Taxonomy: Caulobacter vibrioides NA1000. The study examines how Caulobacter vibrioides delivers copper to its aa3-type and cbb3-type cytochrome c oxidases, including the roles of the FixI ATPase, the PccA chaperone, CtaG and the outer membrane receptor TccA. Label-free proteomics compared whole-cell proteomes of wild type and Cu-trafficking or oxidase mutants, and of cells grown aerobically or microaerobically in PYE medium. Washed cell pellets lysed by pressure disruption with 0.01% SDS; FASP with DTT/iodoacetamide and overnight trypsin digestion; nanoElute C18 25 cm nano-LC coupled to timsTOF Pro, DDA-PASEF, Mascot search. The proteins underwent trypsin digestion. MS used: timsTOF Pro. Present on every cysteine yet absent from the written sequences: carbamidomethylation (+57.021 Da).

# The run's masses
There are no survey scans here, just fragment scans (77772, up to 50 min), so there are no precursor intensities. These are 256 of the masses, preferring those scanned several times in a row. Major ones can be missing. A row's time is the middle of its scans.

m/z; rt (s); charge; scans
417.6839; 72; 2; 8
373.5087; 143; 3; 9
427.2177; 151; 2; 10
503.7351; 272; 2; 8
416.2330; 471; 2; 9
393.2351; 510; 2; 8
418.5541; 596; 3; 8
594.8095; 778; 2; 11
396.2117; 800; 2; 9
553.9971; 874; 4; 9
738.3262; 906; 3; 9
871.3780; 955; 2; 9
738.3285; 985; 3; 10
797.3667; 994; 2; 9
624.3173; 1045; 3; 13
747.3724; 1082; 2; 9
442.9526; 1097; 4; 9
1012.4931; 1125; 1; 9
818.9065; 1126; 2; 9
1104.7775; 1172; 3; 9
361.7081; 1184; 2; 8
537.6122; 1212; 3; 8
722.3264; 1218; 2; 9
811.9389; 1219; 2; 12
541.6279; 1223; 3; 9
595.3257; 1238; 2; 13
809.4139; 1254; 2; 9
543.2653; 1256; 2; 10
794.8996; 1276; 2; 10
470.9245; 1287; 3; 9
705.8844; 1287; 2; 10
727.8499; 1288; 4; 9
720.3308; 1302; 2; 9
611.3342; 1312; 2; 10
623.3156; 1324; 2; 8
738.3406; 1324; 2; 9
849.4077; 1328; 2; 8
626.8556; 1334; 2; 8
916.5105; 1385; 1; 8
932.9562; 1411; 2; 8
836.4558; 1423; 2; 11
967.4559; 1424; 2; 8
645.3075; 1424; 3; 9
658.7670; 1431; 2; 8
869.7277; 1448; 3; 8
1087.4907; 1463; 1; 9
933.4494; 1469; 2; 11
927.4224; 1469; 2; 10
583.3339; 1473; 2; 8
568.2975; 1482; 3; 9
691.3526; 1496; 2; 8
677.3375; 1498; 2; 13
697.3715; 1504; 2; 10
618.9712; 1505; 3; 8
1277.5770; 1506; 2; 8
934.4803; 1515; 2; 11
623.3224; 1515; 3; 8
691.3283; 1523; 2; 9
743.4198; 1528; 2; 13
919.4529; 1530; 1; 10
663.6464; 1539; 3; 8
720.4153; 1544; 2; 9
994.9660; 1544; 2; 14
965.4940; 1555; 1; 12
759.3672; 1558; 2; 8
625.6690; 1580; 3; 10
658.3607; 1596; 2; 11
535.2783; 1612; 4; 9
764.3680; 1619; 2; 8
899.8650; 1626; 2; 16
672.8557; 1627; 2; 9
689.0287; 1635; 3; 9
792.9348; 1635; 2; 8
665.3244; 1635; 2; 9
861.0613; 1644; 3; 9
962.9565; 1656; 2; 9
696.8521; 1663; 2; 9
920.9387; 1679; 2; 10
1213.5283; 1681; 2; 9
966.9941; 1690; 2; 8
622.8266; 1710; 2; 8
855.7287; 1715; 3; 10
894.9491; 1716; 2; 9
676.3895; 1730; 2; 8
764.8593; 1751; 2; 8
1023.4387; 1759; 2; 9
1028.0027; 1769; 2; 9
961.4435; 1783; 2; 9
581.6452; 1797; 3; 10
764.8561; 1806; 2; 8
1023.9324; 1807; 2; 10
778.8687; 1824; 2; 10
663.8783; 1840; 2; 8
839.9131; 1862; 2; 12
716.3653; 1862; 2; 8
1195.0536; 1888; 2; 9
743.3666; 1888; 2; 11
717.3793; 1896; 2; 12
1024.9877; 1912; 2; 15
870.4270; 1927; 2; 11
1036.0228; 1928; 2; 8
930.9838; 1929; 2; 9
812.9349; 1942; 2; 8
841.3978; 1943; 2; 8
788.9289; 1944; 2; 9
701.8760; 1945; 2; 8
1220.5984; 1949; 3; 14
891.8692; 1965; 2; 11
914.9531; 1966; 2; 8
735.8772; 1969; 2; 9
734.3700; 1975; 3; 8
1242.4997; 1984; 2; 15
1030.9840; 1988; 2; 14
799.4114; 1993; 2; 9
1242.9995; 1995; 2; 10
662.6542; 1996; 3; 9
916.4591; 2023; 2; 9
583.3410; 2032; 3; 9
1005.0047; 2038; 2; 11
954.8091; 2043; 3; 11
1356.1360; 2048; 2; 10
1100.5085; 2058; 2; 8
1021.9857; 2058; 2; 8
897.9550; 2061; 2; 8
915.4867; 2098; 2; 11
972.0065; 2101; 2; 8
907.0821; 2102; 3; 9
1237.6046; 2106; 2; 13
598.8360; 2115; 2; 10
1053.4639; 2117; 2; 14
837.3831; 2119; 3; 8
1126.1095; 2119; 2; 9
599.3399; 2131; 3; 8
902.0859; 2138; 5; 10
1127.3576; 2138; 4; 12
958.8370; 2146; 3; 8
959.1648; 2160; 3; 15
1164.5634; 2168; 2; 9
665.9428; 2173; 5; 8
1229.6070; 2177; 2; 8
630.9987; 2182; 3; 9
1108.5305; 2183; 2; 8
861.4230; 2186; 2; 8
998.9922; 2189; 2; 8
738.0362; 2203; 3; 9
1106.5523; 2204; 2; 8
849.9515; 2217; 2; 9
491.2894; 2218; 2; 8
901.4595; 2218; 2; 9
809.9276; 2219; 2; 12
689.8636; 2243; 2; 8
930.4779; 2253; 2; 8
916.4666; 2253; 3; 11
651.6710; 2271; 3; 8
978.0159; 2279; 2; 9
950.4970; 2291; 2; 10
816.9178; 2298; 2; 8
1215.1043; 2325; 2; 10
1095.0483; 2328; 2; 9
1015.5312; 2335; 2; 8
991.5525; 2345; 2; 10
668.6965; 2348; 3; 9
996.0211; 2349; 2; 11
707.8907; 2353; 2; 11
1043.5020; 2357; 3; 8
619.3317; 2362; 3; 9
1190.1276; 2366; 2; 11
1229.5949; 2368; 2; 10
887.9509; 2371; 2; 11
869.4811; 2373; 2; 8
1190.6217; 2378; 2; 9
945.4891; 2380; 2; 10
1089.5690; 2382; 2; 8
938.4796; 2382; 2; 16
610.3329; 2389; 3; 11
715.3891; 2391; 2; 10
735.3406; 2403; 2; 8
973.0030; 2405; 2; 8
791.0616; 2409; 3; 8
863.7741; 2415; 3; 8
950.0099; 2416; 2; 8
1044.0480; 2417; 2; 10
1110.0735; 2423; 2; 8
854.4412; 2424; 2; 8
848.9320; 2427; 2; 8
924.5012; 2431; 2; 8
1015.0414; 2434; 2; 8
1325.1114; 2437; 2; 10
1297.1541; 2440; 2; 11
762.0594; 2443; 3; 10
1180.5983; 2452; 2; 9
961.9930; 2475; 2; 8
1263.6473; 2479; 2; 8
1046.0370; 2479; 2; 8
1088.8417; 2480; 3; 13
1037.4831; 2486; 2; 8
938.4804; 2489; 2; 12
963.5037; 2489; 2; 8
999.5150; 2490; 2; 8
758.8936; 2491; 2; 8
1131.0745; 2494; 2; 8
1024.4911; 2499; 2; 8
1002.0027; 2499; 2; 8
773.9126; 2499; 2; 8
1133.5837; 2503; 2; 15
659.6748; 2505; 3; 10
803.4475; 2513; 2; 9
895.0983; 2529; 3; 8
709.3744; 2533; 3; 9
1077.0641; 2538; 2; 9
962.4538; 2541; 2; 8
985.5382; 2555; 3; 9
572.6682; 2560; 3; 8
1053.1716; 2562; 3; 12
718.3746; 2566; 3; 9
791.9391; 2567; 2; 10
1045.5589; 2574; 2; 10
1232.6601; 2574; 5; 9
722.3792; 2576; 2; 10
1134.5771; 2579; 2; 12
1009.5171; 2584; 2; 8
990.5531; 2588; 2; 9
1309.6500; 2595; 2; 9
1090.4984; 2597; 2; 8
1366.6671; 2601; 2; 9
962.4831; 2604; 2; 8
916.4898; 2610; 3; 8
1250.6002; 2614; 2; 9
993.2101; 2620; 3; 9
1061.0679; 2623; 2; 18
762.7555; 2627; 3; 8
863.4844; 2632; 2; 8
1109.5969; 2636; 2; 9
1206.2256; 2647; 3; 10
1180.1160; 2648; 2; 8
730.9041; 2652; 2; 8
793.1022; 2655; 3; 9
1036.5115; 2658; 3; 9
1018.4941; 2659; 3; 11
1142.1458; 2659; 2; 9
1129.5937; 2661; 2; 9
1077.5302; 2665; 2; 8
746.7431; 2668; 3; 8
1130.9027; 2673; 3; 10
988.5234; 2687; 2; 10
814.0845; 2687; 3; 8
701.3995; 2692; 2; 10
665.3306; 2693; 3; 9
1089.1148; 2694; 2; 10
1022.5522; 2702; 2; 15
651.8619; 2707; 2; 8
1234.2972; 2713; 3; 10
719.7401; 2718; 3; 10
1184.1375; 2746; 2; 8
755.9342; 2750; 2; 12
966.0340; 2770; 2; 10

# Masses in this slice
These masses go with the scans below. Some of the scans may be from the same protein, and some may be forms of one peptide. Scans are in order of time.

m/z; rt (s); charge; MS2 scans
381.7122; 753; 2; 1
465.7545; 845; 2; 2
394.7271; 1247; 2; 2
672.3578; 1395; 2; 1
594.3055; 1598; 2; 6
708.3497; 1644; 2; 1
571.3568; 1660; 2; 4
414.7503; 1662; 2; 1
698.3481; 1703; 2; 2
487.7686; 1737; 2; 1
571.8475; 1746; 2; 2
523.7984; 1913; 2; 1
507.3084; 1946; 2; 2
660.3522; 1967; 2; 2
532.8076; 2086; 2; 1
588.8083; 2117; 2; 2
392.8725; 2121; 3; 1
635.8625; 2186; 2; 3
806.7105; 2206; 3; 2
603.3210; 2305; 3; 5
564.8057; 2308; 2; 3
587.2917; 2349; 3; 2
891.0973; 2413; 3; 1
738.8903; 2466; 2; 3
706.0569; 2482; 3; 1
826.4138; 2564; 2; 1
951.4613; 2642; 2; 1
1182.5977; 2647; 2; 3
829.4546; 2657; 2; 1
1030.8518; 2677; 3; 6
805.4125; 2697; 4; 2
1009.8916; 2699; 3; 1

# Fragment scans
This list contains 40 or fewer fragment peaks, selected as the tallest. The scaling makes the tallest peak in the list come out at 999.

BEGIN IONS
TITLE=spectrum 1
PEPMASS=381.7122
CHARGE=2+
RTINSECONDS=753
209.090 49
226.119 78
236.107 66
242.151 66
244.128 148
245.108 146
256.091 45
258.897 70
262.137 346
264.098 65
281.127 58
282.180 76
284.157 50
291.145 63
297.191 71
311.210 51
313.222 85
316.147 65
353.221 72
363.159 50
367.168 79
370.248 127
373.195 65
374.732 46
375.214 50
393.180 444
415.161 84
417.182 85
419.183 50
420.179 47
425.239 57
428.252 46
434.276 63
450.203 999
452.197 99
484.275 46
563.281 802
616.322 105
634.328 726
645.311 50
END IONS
Sequences that fit:
1. KALGMDK, 99%
Fragment annotation: y2 (262.137), y3 (393.180), y4 (450.203), y5 (563.281), y6 (634.328), b3 (313.222), b4 (370.248), b6 (616.322), y2-H2O (244.128), b4-NH3 (353.221), prec-NH3^2 (373.195), int ALG (242.151), int LGMD (417.182)

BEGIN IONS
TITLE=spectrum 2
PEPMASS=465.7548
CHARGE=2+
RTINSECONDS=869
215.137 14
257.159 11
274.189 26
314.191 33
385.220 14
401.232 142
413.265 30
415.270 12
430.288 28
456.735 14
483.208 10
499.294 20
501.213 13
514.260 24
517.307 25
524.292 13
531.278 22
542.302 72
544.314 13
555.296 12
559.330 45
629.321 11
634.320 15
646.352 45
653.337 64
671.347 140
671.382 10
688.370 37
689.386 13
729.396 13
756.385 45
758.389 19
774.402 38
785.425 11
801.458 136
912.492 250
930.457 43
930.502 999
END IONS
Sequences that fit:
1. ELEEVRR, 99%
Fragment annotation: y3 (430.288), y4 (559.330), y5 (688.370), y6 (801.458), y6^2 (401.232), b6 (756.385), y2-NH3 (314.191), y3-NH3 (413.265), y4-NH3 (542.302), y5-NH3 (671.347), b4-H2O (483.208), a2 (215.137), prec (930.502), int EVR (385.220), int EEVR (514.260)

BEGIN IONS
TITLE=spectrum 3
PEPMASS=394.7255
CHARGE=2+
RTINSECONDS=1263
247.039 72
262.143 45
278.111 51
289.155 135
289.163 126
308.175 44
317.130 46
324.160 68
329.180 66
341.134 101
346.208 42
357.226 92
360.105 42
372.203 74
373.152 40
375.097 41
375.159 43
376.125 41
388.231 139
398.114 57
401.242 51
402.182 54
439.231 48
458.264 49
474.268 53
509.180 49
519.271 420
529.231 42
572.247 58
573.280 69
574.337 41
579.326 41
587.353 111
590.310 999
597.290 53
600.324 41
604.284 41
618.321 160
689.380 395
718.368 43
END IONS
Sequences that fit:
1. VVAMVGGR, 99%
Fragment annotation: y3 (289.163), y4 (388.231), y5 (519.271), y6 (590.310), y7 (689.380), y6-NH3 (573.280)

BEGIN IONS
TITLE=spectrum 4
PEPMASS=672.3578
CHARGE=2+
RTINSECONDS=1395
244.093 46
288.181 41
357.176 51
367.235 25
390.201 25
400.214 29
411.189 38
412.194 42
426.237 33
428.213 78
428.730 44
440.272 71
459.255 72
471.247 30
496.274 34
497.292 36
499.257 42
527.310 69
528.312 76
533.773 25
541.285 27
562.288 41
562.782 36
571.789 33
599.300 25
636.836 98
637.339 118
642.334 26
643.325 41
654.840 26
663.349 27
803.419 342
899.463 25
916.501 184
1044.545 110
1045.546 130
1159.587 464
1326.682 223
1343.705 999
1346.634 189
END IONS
Sequences that fit:
1. ALNELEFSHKR, 99%
Fragment annotation: y3 (440.272), y4 (527.310), y6 (803.419), y7 (916.501), y8 (1045.546), y9 (1159.587), y10^2 (636.836), b4 (428.213), y7-NH3 (899.463), y9-NH3^2 (571.789), b4-NH3 (411.189), prec-H2O^2 (663.349), prec (1343.705), int LNE (357.176), int LEF (390.201), y10^2 M+1 (637.339)

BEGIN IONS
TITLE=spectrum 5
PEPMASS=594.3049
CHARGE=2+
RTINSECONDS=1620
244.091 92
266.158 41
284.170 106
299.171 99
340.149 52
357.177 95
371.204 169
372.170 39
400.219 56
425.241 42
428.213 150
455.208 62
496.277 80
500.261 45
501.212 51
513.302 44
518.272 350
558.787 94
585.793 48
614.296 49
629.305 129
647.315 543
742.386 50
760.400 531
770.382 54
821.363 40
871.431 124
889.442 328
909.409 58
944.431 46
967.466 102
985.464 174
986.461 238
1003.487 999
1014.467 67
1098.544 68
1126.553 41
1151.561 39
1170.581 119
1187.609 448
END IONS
Against scan 4, the neutral mass is about 156.11 Da lighter. Shared peaks include scan 4's b4. Shifted by that mass: that scan's y3 to 284.170 (y2 here), y4 to 371.204 (y3 here), y6 to 647.315 (y5 here), y7 to 760.400 (y6 here), y8 to 889.442 (y7 here).
Sequences that fit:
1. ALNELEFSHK, 99%
Fragment annotation: y2 (284.170), y3 (371.204), y4 (518.272), y5 (647.315), y6 (760.400), y7 (889.442), y8 (1003.487), y9^2 (558.787), b3 (299.171), b4 (428.213), y4-H2O (500.261), y5-H2O (629.305), y6-H2O (742.386), y7-H2O (871.431), y8-H2O (985.464), y8-NH3 (986.461), a4 (400.219), prec-NH3^2 (585.793), prec (1187.609), int NE (244.091), int LNE (357.177), int FSH (372.170), int EFSH (501.212)

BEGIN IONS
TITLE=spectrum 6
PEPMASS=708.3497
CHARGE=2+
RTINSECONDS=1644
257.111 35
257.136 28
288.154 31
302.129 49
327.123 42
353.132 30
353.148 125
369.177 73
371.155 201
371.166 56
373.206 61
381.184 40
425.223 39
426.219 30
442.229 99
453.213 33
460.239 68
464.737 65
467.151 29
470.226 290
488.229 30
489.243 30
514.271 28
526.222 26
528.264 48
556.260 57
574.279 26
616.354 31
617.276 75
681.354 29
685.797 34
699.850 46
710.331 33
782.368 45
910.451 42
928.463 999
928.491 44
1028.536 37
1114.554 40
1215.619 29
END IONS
Sequences that fit:
1. AETSVPTLDEPEK, 99%
Fragment annotation: y3 (373.206), y5 (617.276), y8 (928.463), y8^2 (464.737), y9^2 (514.271), y10 (1114.554), y11 (1215.619), b3 (302.129), b5 (488.229), y8-H2O (910.451), b4-H2O (371.155), b5-H2O (470.226), a5 (460.239), int TSV (288.154), int PTLDE (556.260)

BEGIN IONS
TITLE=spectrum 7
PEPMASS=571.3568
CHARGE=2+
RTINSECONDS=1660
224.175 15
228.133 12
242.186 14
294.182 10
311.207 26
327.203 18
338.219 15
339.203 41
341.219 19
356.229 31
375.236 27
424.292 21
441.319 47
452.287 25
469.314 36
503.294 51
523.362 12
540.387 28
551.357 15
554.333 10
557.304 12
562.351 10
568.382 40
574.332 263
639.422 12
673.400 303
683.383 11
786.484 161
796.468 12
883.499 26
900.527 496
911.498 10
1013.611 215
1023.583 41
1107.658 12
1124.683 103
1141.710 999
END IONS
Sequences that fit:
1. KLNLVAQSIR, 99%
Fragment annotation: y3 (375.236), y4 (503.294), y5 (574.332), y6 (673.400), y7 (786.484), y8 (900.527), y9 (1013.611), b2 (242.186), b3 (356.229), b4 (469.314), b5 (568.382), b6 (639.422), y5-NH3 (557.304), y8-NH3 (883.499), b2-H2O (224.175), b3-H2O (338.219), b3-NH3 (339.203), b4-NH3 (452.287), b5-NH3 (551.357), b6-H2O^2 (311.207), a4 (441.319), a5 (540.387), prec-H2O^2 (562.351), prec (1141.710), int LN (228.133), int NLV (327.203), int LNL (341.219)

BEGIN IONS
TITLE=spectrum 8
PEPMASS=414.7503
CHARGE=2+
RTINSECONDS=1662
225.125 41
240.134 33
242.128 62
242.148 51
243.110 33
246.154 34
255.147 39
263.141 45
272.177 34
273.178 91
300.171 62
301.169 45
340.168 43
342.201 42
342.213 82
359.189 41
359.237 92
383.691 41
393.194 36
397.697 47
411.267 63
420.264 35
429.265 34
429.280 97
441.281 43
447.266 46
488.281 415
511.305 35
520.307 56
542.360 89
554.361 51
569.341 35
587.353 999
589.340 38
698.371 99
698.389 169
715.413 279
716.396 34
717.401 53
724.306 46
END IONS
Sequences that fit:
1. LQVELAR, 99%
Fragment annotation: y2 (246.154), y3 (359.237), y4 (488.281), y5 (587.353), y6 (715.413), b2 (242.148), y3-NH3 (342.213), y5-H2O (569.341), y6-NH3 (698.389), b2-NH3 (225.125), int VEL (342.201)

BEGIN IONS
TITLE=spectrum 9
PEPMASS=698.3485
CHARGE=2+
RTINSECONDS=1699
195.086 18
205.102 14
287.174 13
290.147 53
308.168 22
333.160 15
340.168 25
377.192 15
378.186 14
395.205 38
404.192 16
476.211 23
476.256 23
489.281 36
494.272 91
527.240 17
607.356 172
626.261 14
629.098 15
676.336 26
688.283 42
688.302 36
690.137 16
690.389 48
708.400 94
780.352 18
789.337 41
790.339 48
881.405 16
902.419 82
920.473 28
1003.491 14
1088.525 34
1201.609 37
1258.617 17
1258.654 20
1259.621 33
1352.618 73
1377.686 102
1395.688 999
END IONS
Sequences that fit:
1. HGLSVLTPDADDR, 99%
Fragment annotation: y2 (290.147), y4 (476.211), y6 (688.283), y7 (789.337), y8 (902.419), y10 (1088.525), y11 (1201.609), y12 (1258.617), b2 (195.086), b3 (308.168), b4 (395.205), b5 (494.272), b6 (607.356), b7 (708.400), b9 (920.473), b4-H2O (377.192), b5-H2O (476.256), b7-H2O (690.389), prec (1395.688)

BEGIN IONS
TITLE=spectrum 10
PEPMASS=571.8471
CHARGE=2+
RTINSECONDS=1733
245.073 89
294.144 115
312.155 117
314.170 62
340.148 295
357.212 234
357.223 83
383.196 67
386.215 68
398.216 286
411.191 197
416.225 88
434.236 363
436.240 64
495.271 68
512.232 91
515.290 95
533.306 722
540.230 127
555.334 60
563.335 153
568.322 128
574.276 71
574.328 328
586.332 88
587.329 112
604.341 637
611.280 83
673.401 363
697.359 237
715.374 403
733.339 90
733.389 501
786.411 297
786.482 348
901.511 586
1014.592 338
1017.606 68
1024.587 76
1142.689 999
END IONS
Against scan 7, this peptide measures about 0.98 Da heavier. Recurring here: that scan's y5, y6 and y7. Moved by the same mass: scan 7's b3 to 357.212, y8 to 901.511, y9 to 1014.592.
Sequences that fit:
1. KLN[+0.9840]LVAQSIR, 99%
Fragment annotation: y5 (574.328), y6 (673.401), y7 (786.482), y8 (901.511), y9 (1014.592), b3 (357.212), y3-H2O (357.223), prec-NH3^2 (563.335), prec (1142.689)

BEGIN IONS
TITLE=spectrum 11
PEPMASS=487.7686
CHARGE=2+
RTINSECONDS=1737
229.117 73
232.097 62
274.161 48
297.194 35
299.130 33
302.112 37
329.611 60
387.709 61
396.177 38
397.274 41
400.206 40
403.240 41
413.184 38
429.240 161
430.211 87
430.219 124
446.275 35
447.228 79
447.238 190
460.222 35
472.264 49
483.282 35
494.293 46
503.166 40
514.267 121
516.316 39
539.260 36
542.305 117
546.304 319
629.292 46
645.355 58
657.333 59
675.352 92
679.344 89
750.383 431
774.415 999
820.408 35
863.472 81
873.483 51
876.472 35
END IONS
Sequences that fit:
1. TVVEVWNK, 99%
Fragment annotation: y3 (447.238), y4 (546.304), y5 (675.352), y6 (774.415), y6^2 (387.709), y7 (873.483), b4 (429.240), y3-NH3 (430.211), y5-H2O (657.333), int VE (229.117), int VEVW (514.267)

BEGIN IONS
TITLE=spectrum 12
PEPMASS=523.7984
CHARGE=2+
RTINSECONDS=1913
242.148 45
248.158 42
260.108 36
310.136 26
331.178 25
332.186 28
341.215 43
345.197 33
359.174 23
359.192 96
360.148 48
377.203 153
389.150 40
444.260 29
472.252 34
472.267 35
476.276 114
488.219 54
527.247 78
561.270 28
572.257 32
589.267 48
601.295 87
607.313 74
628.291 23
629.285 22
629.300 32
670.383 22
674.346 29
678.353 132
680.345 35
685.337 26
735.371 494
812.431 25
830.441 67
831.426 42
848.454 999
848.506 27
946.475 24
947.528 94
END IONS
Sequences that fit:
1. VVLGAMVETK, 99%
Fragment annotation: y2 (248.158), y3 (377.203), y4 (476.276), y5 (607.313), y6 (678.353), y7 (735.371), y8 (848.454), y9 (947.528), b7 (670.383), y3-H2O (359.192), y8-H2O (830.441), y8-NH3 (831.426), int LGA (242.148), int GAM (260.108), int GAMV (359.174)

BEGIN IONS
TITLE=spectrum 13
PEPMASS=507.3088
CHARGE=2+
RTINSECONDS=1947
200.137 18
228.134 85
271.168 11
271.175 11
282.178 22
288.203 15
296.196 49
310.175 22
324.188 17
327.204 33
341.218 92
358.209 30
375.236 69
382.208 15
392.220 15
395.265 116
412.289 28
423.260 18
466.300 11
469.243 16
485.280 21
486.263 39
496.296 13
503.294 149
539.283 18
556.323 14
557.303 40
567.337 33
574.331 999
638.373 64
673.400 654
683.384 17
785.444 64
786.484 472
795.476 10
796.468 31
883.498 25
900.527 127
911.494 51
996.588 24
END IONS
Relative to scan 7, this peptide measures about 128.10 Da lighter. Recurring here: scan 7's y3, y4, y5, y6, y7 and y8. Shifted by that mass: that scan's b3 to 228.134 (b2 here), b4 to 341.218 (b3 here).
Sequences that fit:
1. LNLVAQSIR, 99%
Fragment annotation: y2 (288.203), y3 (375.236), y4 (503.294), y5 (574.331), y6 (673.400), y7 (786.484), y8 (900.527), b2 (228.134), b3 (341.218), y2-NH3 (271.175), y3-NH3 (358.209), y4-H2O (485.280), y4-NH3 (486.263), y5-H2O (556.323), y5-NH3 (557.303), y8-NH3 (883.498), b4-NH3 (423.260), a2 (200.137), int NLV (327.204)
Apparently also in the isolation window: DLFAAHLAR [z=2] - y4 (496.296), y5 (567.337), y6 (638.373), y7 (785.444)

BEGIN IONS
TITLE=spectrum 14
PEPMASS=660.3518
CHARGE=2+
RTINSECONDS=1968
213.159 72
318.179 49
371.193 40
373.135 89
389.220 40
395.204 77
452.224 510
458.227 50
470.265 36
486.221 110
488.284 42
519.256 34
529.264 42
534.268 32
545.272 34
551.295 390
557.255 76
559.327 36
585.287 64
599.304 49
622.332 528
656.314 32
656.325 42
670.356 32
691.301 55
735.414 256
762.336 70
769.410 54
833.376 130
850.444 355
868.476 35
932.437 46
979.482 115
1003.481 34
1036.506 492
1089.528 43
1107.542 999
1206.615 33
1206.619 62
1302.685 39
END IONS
Sequences that fit:
1. LVAGEDLAVGGYR, 99%
Fragment annotation: y3 (395.204), y4 (452.224), y5 (551.295), y6 (622.332), y7 (735.414), y8 (850.444), y9 (979.482), y10 (1036.506), y11 (1107.542), y12 (1206.615), b2 (213.159), b5 (470.265), b6 (585.287), b8 (769.410), b9 (868.476), y5-NH3 (534.268), y11-H2O (1089.528), y11-H2O^2 (545.272), int AGED (373.135)
Apparently also in the isolation window: GFLAVAAGDGSEAR [z=2] - b3 (318.179), b4 (389.220), b5 (488.284), b6 (559.327), y7 (691.301), y8 (762.336), y9 (833.376), y10 (932.437), y11 (1003.481)

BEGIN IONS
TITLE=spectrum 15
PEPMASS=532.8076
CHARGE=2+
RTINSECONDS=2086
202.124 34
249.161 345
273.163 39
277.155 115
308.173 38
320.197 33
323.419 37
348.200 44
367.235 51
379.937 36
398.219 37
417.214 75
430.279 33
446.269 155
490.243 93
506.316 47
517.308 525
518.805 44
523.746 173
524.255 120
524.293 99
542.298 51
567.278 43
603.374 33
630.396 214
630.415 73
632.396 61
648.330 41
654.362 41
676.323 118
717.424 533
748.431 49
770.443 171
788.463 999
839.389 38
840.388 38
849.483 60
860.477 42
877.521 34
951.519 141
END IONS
Sequences that fit:
1. LYASLALTGR, 99%
Fragment annotation: y4 (446.269), y5 (517.308), y6 (630.396), y7 (717.424), y8 (788.463), y9 (951.519), b2 (277.155), y8-H2O (770.443), b4-H2O (417.214), a2 (249.161), a3 (320.197), prec-NH3^2 (524.293)

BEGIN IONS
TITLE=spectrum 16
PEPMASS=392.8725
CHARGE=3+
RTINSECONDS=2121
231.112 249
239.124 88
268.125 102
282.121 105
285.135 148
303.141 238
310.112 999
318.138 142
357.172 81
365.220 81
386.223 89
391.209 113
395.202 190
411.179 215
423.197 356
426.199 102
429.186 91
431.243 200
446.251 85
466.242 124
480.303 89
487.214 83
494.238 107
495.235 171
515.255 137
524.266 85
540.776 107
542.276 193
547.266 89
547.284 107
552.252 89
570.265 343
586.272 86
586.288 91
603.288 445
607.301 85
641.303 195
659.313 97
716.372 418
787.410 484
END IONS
Sequences that fit:
1. LEFAIGDHFK, 90%
Fragment annotation: y3 (431.243), y5 (603.288), y6 (716.372), y7 (787.410), y5-NH3 (586.272), int GDH (310.112), int IGDH (423.197)

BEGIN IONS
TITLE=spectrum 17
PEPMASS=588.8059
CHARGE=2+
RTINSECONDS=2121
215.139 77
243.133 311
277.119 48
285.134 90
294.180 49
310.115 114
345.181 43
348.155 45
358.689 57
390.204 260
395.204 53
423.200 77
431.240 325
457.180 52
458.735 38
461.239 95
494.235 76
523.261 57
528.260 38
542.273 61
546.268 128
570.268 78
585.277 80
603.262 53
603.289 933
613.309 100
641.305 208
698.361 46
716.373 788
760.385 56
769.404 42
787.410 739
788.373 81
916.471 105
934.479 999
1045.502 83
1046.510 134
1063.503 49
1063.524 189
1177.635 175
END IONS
Same neutral mass as scan 16, in a different charge state and at about the same time. The peaks in common include that scan's y3, y5, y6 and y7.
Sequences that fit:
1. LEFAIGDHFK, 99%
Fragment annotation: y2 (294.180), y3 (431.240), y4 (546.268), y5 (603.289), y6 (716.373), y6^2 (358.689), y7 (787.410), y8 (934.479), y9 (1063.524), b2 (243.133), b3 (390.204), b4 (461.239), y4-H2O (528.260), y5-H2O (585.277), y6-H2O (698.361), y7-H2O (769.404), y8-H2O (916.471), y8-H2O^2 (458.735), y9-H2O (1045.502), y9-H2O^2 (523.261), a2 (215.139), int EF (277.119), int HF (285.134), int GDH (310.115), int EFA (348.155), int IGDH (423.200), int GDHF (457.180)

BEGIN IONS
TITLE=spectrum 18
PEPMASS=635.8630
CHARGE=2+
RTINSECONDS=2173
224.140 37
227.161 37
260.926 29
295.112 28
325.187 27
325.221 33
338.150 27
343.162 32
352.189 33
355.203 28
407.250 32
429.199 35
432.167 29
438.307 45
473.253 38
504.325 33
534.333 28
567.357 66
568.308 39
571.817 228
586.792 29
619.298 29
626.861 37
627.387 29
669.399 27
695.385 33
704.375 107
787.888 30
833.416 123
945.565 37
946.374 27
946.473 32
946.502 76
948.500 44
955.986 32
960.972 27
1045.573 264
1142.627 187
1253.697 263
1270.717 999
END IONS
Sequences that fit:
1. KPVLETWLER, 99%
Fragment annotation: y5 (704.375), y6 (833.416), y7 (946.502), y8 (1045.573), y9 (1142.627), y9^2 (571.817), b3 (325.221), b4 (438.307), b5 (567.357), prec-H2O^2 (626.861), prec (1270.717)

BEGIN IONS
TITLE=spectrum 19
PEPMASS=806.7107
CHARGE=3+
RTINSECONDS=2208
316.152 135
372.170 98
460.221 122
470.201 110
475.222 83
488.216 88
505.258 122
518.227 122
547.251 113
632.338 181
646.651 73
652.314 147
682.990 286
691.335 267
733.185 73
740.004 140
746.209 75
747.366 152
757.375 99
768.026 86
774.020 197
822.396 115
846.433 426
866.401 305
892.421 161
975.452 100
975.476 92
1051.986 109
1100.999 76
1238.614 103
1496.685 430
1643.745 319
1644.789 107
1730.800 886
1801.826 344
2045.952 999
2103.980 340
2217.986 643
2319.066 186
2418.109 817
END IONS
Sequences that fit: unassigned

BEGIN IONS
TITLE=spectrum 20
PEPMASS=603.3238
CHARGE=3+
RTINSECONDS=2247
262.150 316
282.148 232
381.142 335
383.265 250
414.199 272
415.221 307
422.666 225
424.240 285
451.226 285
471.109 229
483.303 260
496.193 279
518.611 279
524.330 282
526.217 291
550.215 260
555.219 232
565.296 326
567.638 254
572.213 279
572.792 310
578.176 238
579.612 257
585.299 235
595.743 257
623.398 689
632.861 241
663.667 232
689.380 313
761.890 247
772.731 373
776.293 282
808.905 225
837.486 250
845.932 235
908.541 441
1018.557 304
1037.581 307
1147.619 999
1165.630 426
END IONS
Sequences that fit:
1. ATLEEVQEADVVLHVR, 99%
Fragment annotation: y4 (524.330), y5 (623.398), y7 (837.486), y8 (908.541), y9 (1037.581), y10 (1165.630), y11^2 (632.861), y13^2 (761.890), b4 (415.221), y10-H2O (1147.619), b15-NH3^2 (808.905)

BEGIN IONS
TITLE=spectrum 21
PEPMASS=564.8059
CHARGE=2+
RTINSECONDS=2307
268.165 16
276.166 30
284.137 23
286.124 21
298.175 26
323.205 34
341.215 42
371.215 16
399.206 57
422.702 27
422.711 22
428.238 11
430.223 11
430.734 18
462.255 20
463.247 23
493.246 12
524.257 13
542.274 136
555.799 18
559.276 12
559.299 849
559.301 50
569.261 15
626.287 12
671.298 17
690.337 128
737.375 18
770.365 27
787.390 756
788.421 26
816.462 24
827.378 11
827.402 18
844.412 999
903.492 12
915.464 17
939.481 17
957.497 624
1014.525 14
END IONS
Sequences that fit: unidentified
Seems to contain ions of: AVLGPMPWTR [z=2] - y2 (276.166), y4 (559.299), y5 (690.337), y6 (787.390), y7 (844.412), y8 (957.497)

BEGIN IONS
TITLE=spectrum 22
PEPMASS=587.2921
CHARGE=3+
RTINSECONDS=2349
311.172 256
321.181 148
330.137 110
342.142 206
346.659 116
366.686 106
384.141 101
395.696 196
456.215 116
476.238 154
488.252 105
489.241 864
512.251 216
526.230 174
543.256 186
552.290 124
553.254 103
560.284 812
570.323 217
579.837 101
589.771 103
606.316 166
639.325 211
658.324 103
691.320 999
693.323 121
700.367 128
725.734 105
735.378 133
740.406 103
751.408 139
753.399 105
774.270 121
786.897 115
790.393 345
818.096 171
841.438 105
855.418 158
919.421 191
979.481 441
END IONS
Sequences that fit:
1. AEQAGLSIAEVMAANER, 90%
Fragment annotation: y4 (489.241), y5 (560.284), y6 (691.320), y7 (790.393), y7^2 (395.696), y8 (919.421), y10^2 (552.290), b9 (841.438), y5-NH3 (543.256), b6-NH3 (553.254)

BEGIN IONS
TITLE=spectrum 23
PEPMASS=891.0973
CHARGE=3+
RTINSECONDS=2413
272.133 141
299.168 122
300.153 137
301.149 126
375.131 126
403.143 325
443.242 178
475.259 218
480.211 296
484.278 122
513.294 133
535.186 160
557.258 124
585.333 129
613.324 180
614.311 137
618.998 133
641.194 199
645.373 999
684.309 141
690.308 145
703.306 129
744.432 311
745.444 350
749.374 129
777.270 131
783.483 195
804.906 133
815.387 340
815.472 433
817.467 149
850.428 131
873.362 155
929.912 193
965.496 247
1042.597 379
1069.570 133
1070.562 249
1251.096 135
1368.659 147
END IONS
Sequences that fit:
1. TGEDMNEIYKETSMGGLAVGLSVNR, 90%
Fragment annotation: y4 (475.259), y6 (645.373), y7 (744.432), y8 (815.472), y11 (1042.597), b4 (403.143), b7 (777.270), y2-NH3 (272.133), y10-H2O^2 (484.278), y11-NH3^2 (513.294), int GGLA (299.168), int SVN (301.149), int MNE (375.131)

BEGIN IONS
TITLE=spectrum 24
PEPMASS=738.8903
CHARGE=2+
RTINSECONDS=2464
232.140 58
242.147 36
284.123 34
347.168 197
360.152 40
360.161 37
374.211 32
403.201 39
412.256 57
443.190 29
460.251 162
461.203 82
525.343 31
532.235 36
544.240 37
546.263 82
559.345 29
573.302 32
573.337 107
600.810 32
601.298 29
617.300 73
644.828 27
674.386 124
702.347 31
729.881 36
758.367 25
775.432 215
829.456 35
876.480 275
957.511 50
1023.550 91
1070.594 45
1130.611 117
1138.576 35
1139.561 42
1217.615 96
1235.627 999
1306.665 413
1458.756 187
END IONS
Sequences that fit: none found

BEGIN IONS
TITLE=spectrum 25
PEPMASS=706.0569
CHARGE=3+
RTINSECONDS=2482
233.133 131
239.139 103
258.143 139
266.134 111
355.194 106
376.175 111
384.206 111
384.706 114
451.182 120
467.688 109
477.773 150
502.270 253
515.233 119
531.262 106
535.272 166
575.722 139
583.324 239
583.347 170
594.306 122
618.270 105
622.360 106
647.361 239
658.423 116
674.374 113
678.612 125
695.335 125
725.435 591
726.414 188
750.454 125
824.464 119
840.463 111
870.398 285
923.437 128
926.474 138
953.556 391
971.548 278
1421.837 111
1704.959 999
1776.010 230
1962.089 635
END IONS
Sequences that fit:
1. GPWAGPVSAGAVILDPDRIPK, 90%
Fragment annotation: y6 (725.435), y7 (840.463), y8 (953.556), y10^2 (583.347), y14^2 (726.414), y16^2 (824.464), y17 (1704.959), y18 (1776.010), y19 (1962.089), y13-NH3^2 (674.374)

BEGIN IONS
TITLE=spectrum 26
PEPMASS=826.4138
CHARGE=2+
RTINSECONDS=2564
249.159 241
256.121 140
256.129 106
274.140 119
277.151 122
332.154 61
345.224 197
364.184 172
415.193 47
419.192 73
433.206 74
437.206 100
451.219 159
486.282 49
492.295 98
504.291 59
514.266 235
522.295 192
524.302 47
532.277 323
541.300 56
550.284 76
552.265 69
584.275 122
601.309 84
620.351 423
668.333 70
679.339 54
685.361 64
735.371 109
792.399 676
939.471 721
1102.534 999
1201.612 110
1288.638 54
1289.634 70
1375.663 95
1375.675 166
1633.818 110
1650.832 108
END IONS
Sequences that fit:
1. YLSSVYFGDGAFGLR, 99%
Fragment annotation: y3 (345.224), y4 (492.295), y6 (620.351), y7 (735.371), y8 (792.399), y9 (939.471), y10 (1102.534), y11 (1201.612), y11^2 (601.309), y12 (1288.638), y13 (1375.663), b2 (277.151), b3 (364.184), b4 (451.219), b5 (550.284), y13-H2O^2 (679.339), b4-H2O (433.206), b5-H2O (532.277), a2 (249.159), a5 (522.295), int SSV-H2O (256.129), int SSV (274.140), int SSVY (437.206), y12 M+1 (1289.634)

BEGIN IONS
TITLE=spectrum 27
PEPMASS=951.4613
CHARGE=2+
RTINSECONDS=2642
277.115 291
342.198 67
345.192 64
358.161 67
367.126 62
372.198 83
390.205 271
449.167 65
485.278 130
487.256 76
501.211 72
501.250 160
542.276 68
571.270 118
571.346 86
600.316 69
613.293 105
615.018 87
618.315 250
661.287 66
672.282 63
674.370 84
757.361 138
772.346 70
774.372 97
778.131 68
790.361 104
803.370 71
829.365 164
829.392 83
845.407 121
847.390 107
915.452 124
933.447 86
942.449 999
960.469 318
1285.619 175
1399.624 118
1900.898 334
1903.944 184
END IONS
Sequences that fit: no reliable match

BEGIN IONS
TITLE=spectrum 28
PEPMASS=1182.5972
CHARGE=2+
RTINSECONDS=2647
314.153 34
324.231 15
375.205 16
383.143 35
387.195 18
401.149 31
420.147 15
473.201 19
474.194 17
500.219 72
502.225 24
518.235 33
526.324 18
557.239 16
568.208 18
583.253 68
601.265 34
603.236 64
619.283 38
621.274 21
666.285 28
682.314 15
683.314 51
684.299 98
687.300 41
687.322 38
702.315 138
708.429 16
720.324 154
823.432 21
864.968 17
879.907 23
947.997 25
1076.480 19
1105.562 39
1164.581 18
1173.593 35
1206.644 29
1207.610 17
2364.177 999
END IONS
Sequences that fit:
1. EGMTVTTPILDTPVQVSGYMPK, 90%
Fragment annotation: y3 (375.205), y6 (682.314), y10 (1105.562), b5 (518.235), b6 (619.283), b7 (720.324), b4-H2O (401.149), b5-H2O (500.219), b6-H2O (601.265), b7-H2O (702.315), prec-H2O^2 (1173.593), prec (2364.177)

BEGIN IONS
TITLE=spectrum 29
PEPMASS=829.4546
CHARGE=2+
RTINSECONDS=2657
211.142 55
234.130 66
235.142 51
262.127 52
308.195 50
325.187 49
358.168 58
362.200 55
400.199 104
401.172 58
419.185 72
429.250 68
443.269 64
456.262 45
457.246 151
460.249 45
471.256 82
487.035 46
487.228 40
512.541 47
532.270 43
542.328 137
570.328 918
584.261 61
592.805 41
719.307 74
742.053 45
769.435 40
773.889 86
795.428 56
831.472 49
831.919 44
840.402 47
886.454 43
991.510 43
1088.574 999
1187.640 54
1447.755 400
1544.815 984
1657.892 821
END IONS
Sequences that fit:
1. LPPYVPGAFIAIEDR, 99%
Fragment annotation: y3 (419.185), y4 (532.270), y9 (991.510), y10 (1088.574), y11 (1187.640), y13 (1447.755), y14 (1544.815), b2 (211.142), b3 (308.195), b4 (471.256), b5 (570.328), b8 (795.428), y3-H2O (401.172), a5 (542.328), prec (1657.892), int VPGA (325.187), int PPYV (457.246)

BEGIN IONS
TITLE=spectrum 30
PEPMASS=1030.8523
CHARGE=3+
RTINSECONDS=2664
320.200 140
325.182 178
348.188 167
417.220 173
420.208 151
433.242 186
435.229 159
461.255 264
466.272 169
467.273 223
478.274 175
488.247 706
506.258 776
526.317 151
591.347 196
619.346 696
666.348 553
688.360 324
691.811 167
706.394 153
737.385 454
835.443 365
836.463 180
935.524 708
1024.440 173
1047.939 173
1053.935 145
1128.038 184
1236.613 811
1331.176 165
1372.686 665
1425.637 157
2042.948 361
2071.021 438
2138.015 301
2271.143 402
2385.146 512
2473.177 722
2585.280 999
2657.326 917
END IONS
Sequences that fit:
1. ALYSAISNAENNHNLDIDSLVVAEAYVGK, 90%
Fragment annotation: y4 (466.272), y6 (666.348), y7 (737.385), y8 (836.463), y9 (935.524), y19 (2071.021), y21 (2271.143), y22 (2385.146), y23^2 (1236.613), y24 (2585.280), b3 (348.188), b4 (435.229), b5 (506.258), b6 (619.346), b19 (2042.948), b21^2 (1128.038), b4-H2O (417.220), b5-H2O (488.247), b7-H2O (688.360), b20-H2O (2138.015), a3 (320.200)

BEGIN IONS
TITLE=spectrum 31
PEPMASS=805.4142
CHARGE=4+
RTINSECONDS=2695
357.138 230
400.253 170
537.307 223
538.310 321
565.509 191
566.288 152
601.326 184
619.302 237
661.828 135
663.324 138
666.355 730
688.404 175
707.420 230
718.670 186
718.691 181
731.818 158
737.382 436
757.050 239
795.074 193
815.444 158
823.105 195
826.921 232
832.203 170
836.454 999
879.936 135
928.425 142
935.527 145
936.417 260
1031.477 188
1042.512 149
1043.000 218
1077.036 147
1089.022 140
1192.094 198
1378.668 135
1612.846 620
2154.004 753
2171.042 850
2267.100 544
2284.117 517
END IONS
Relative to scan 30, this peptide measures about 128.09 Da heavier. The peaks in common include scan 30's y6, y7, y8 and y9. Moved by the same mass, divided by the ion's charge: that scan's b19 to 2171.042 (b20 here), b21^2 to 1192.094 (b22^2 here).
Sequences that fit:
1. KALYSAISNAENNHNLDIDSLVVAEAYVGK, 90%
Fragment annotation: y5 (537.307), y6 (666.355), y7 (737.382), y8 (836.454), y9 (935.527), b17^3 (619.302), b19^2 (1042.512), b20 (2171.042), b21 (2284.117), b22^2 (1192.094), b22^3 (795.074), b11-NH3^2 (566.288), b20-NH3 (2154.004), b20-H2O^2 (1077.036), b21-NH3 (2267.100)

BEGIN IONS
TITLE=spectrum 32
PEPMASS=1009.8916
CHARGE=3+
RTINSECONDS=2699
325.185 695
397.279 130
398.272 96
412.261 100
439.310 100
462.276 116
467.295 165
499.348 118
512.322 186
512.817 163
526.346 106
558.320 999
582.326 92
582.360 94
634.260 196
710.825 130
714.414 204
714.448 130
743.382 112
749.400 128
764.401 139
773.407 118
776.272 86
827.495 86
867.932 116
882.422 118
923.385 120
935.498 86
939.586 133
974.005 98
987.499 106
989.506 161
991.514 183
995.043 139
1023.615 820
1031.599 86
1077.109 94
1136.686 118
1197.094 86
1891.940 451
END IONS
Sequences that fit:
1. VIIAGAGGAAHLPGMAASMTNLPVLGVPVQSK, 90%
Fragment annotation: y5 (558.320), y7 (714.414), y8 (827.495), y10 (1023.615), y10^2 (512.322), y11 (1136.686), b4 (397.279), b7 (582.360), b12 (1031.599), b18^2 (773.407), b21 (1891.940), b18-H2O^2 (764.401), int NLP (325.185)

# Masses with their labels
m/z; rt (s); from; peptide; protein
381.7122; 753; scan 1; KALGMDK; bamF
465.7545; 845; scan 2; ELEEVRR; hflX
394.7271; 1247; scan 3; VVAMVGGR; pbp1A
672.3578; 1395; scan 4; ALNELEFSHKR; rplV
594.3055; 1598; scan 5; ALNELEFSHK; rplV
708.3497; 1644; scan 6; AETSVPTLDEPEK; pbp1A
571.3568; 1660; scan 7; KLNLVAQSIR; rplV
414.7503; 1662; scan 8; LQVELAR; hflX
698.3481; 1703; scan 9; HGLSVLTPDADDR; Aspartate racemase (A0A0H3CBG5)
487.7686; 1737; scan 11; TVVEVWNK; hflX
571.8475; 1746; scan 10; KLN[+0.9840]LVAQSIR; rplV
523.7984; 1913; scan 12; VVLGAMVETK; pbp1A
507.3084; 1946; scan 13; LNLVAQSIR; rplV
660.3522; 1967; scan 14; LVAGEDLAVGGYR; CC_2620
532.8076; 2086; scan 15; LYASLALTGR; L-serine dehydratase (A0A0H3CB11)
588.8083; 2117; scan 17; LEFAIGDHFK; CC_2620
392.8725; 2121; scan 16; LEFAIGDHFK; CC_2620
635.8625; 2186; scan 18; KPVLETWLER; UPF0114 protein CCNA_01088 (A0A0H3C751)
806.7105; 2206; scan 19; not assigned; -
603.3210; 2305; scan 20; ATLEEVQEADVVLHVR; hflX
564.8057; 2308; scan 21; not assigned; -
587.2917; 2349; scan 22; AEQAGLSIAEVMAANER; L-serine dehydratase (A0A0H3CB11)
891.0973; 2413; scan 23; TGEDMNEIYKETSMGGLAVGLSVNR; L-serine dehydratase (A0A0H3CB11)
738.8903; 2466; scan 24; not assigned; -
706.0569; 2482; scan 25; GPWAGPVSAGAVILDPDRIPK; rnhB
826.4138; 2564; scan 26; YLSSVYFGDGAFGLR; pbp1A
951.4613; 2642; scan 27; not assigned; -
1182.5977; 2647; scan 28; EGMTVTTPILDTPVQVSGYMPK; pbp1A
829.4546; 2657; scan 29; LPPYVPGAFIAIEDR; pbp1A
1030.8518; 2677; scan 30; ALYSAISNAENNHNLDIDSLVVAEAYVGK; rplV
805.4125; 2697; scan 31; KALYSAISNAENNHNLDIDSLVVAEAYVGK; rplV
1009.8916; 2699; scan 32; VIIAGAGGAAHLPGMAASMTNLPVLGVPVQSK; purE

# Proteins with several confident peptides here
- Scans 2, 8, 11 and 20: 4 peptides of GTPase HflX (hflX, A0A0H3C7H6). These scans cover residues 137-143, 193-199, 285-300 and 330-337 of its 446 residues.
- Scans 3, 6, 12, 26, 28 and 29: 6 peptides of Multimodular transpeptidase-transglycosylase PBP 1A (pbp1A, A0A0H3C701). These scans cover residues 153-165, 240-254, 329-343, 390-399, 491-498 and 529-550 of its 794 residues.
- Scans 4, 5, 7, 10, 13, 30 and 31: 6 peptides of Large ribosomal subunit protein uL22 (rplV, Q9A8U8). These scans cover residues 28-37, 44-54 and 61-90 of its 126 residues.
- Scans 14, 16 and 17: 2 peptides of 5-hydroxyisourate hydrolase (CC_2620, Q9A545). These scans cover residues 48-70 of its 115 residues.
- Scans 15, 22 and 23: 3 peptides of L-serine dehydratase (CCNA_03206, A0A0H3CB11). These scans cover residues 50-59, 185-201 and 435-459 of its 462 residues.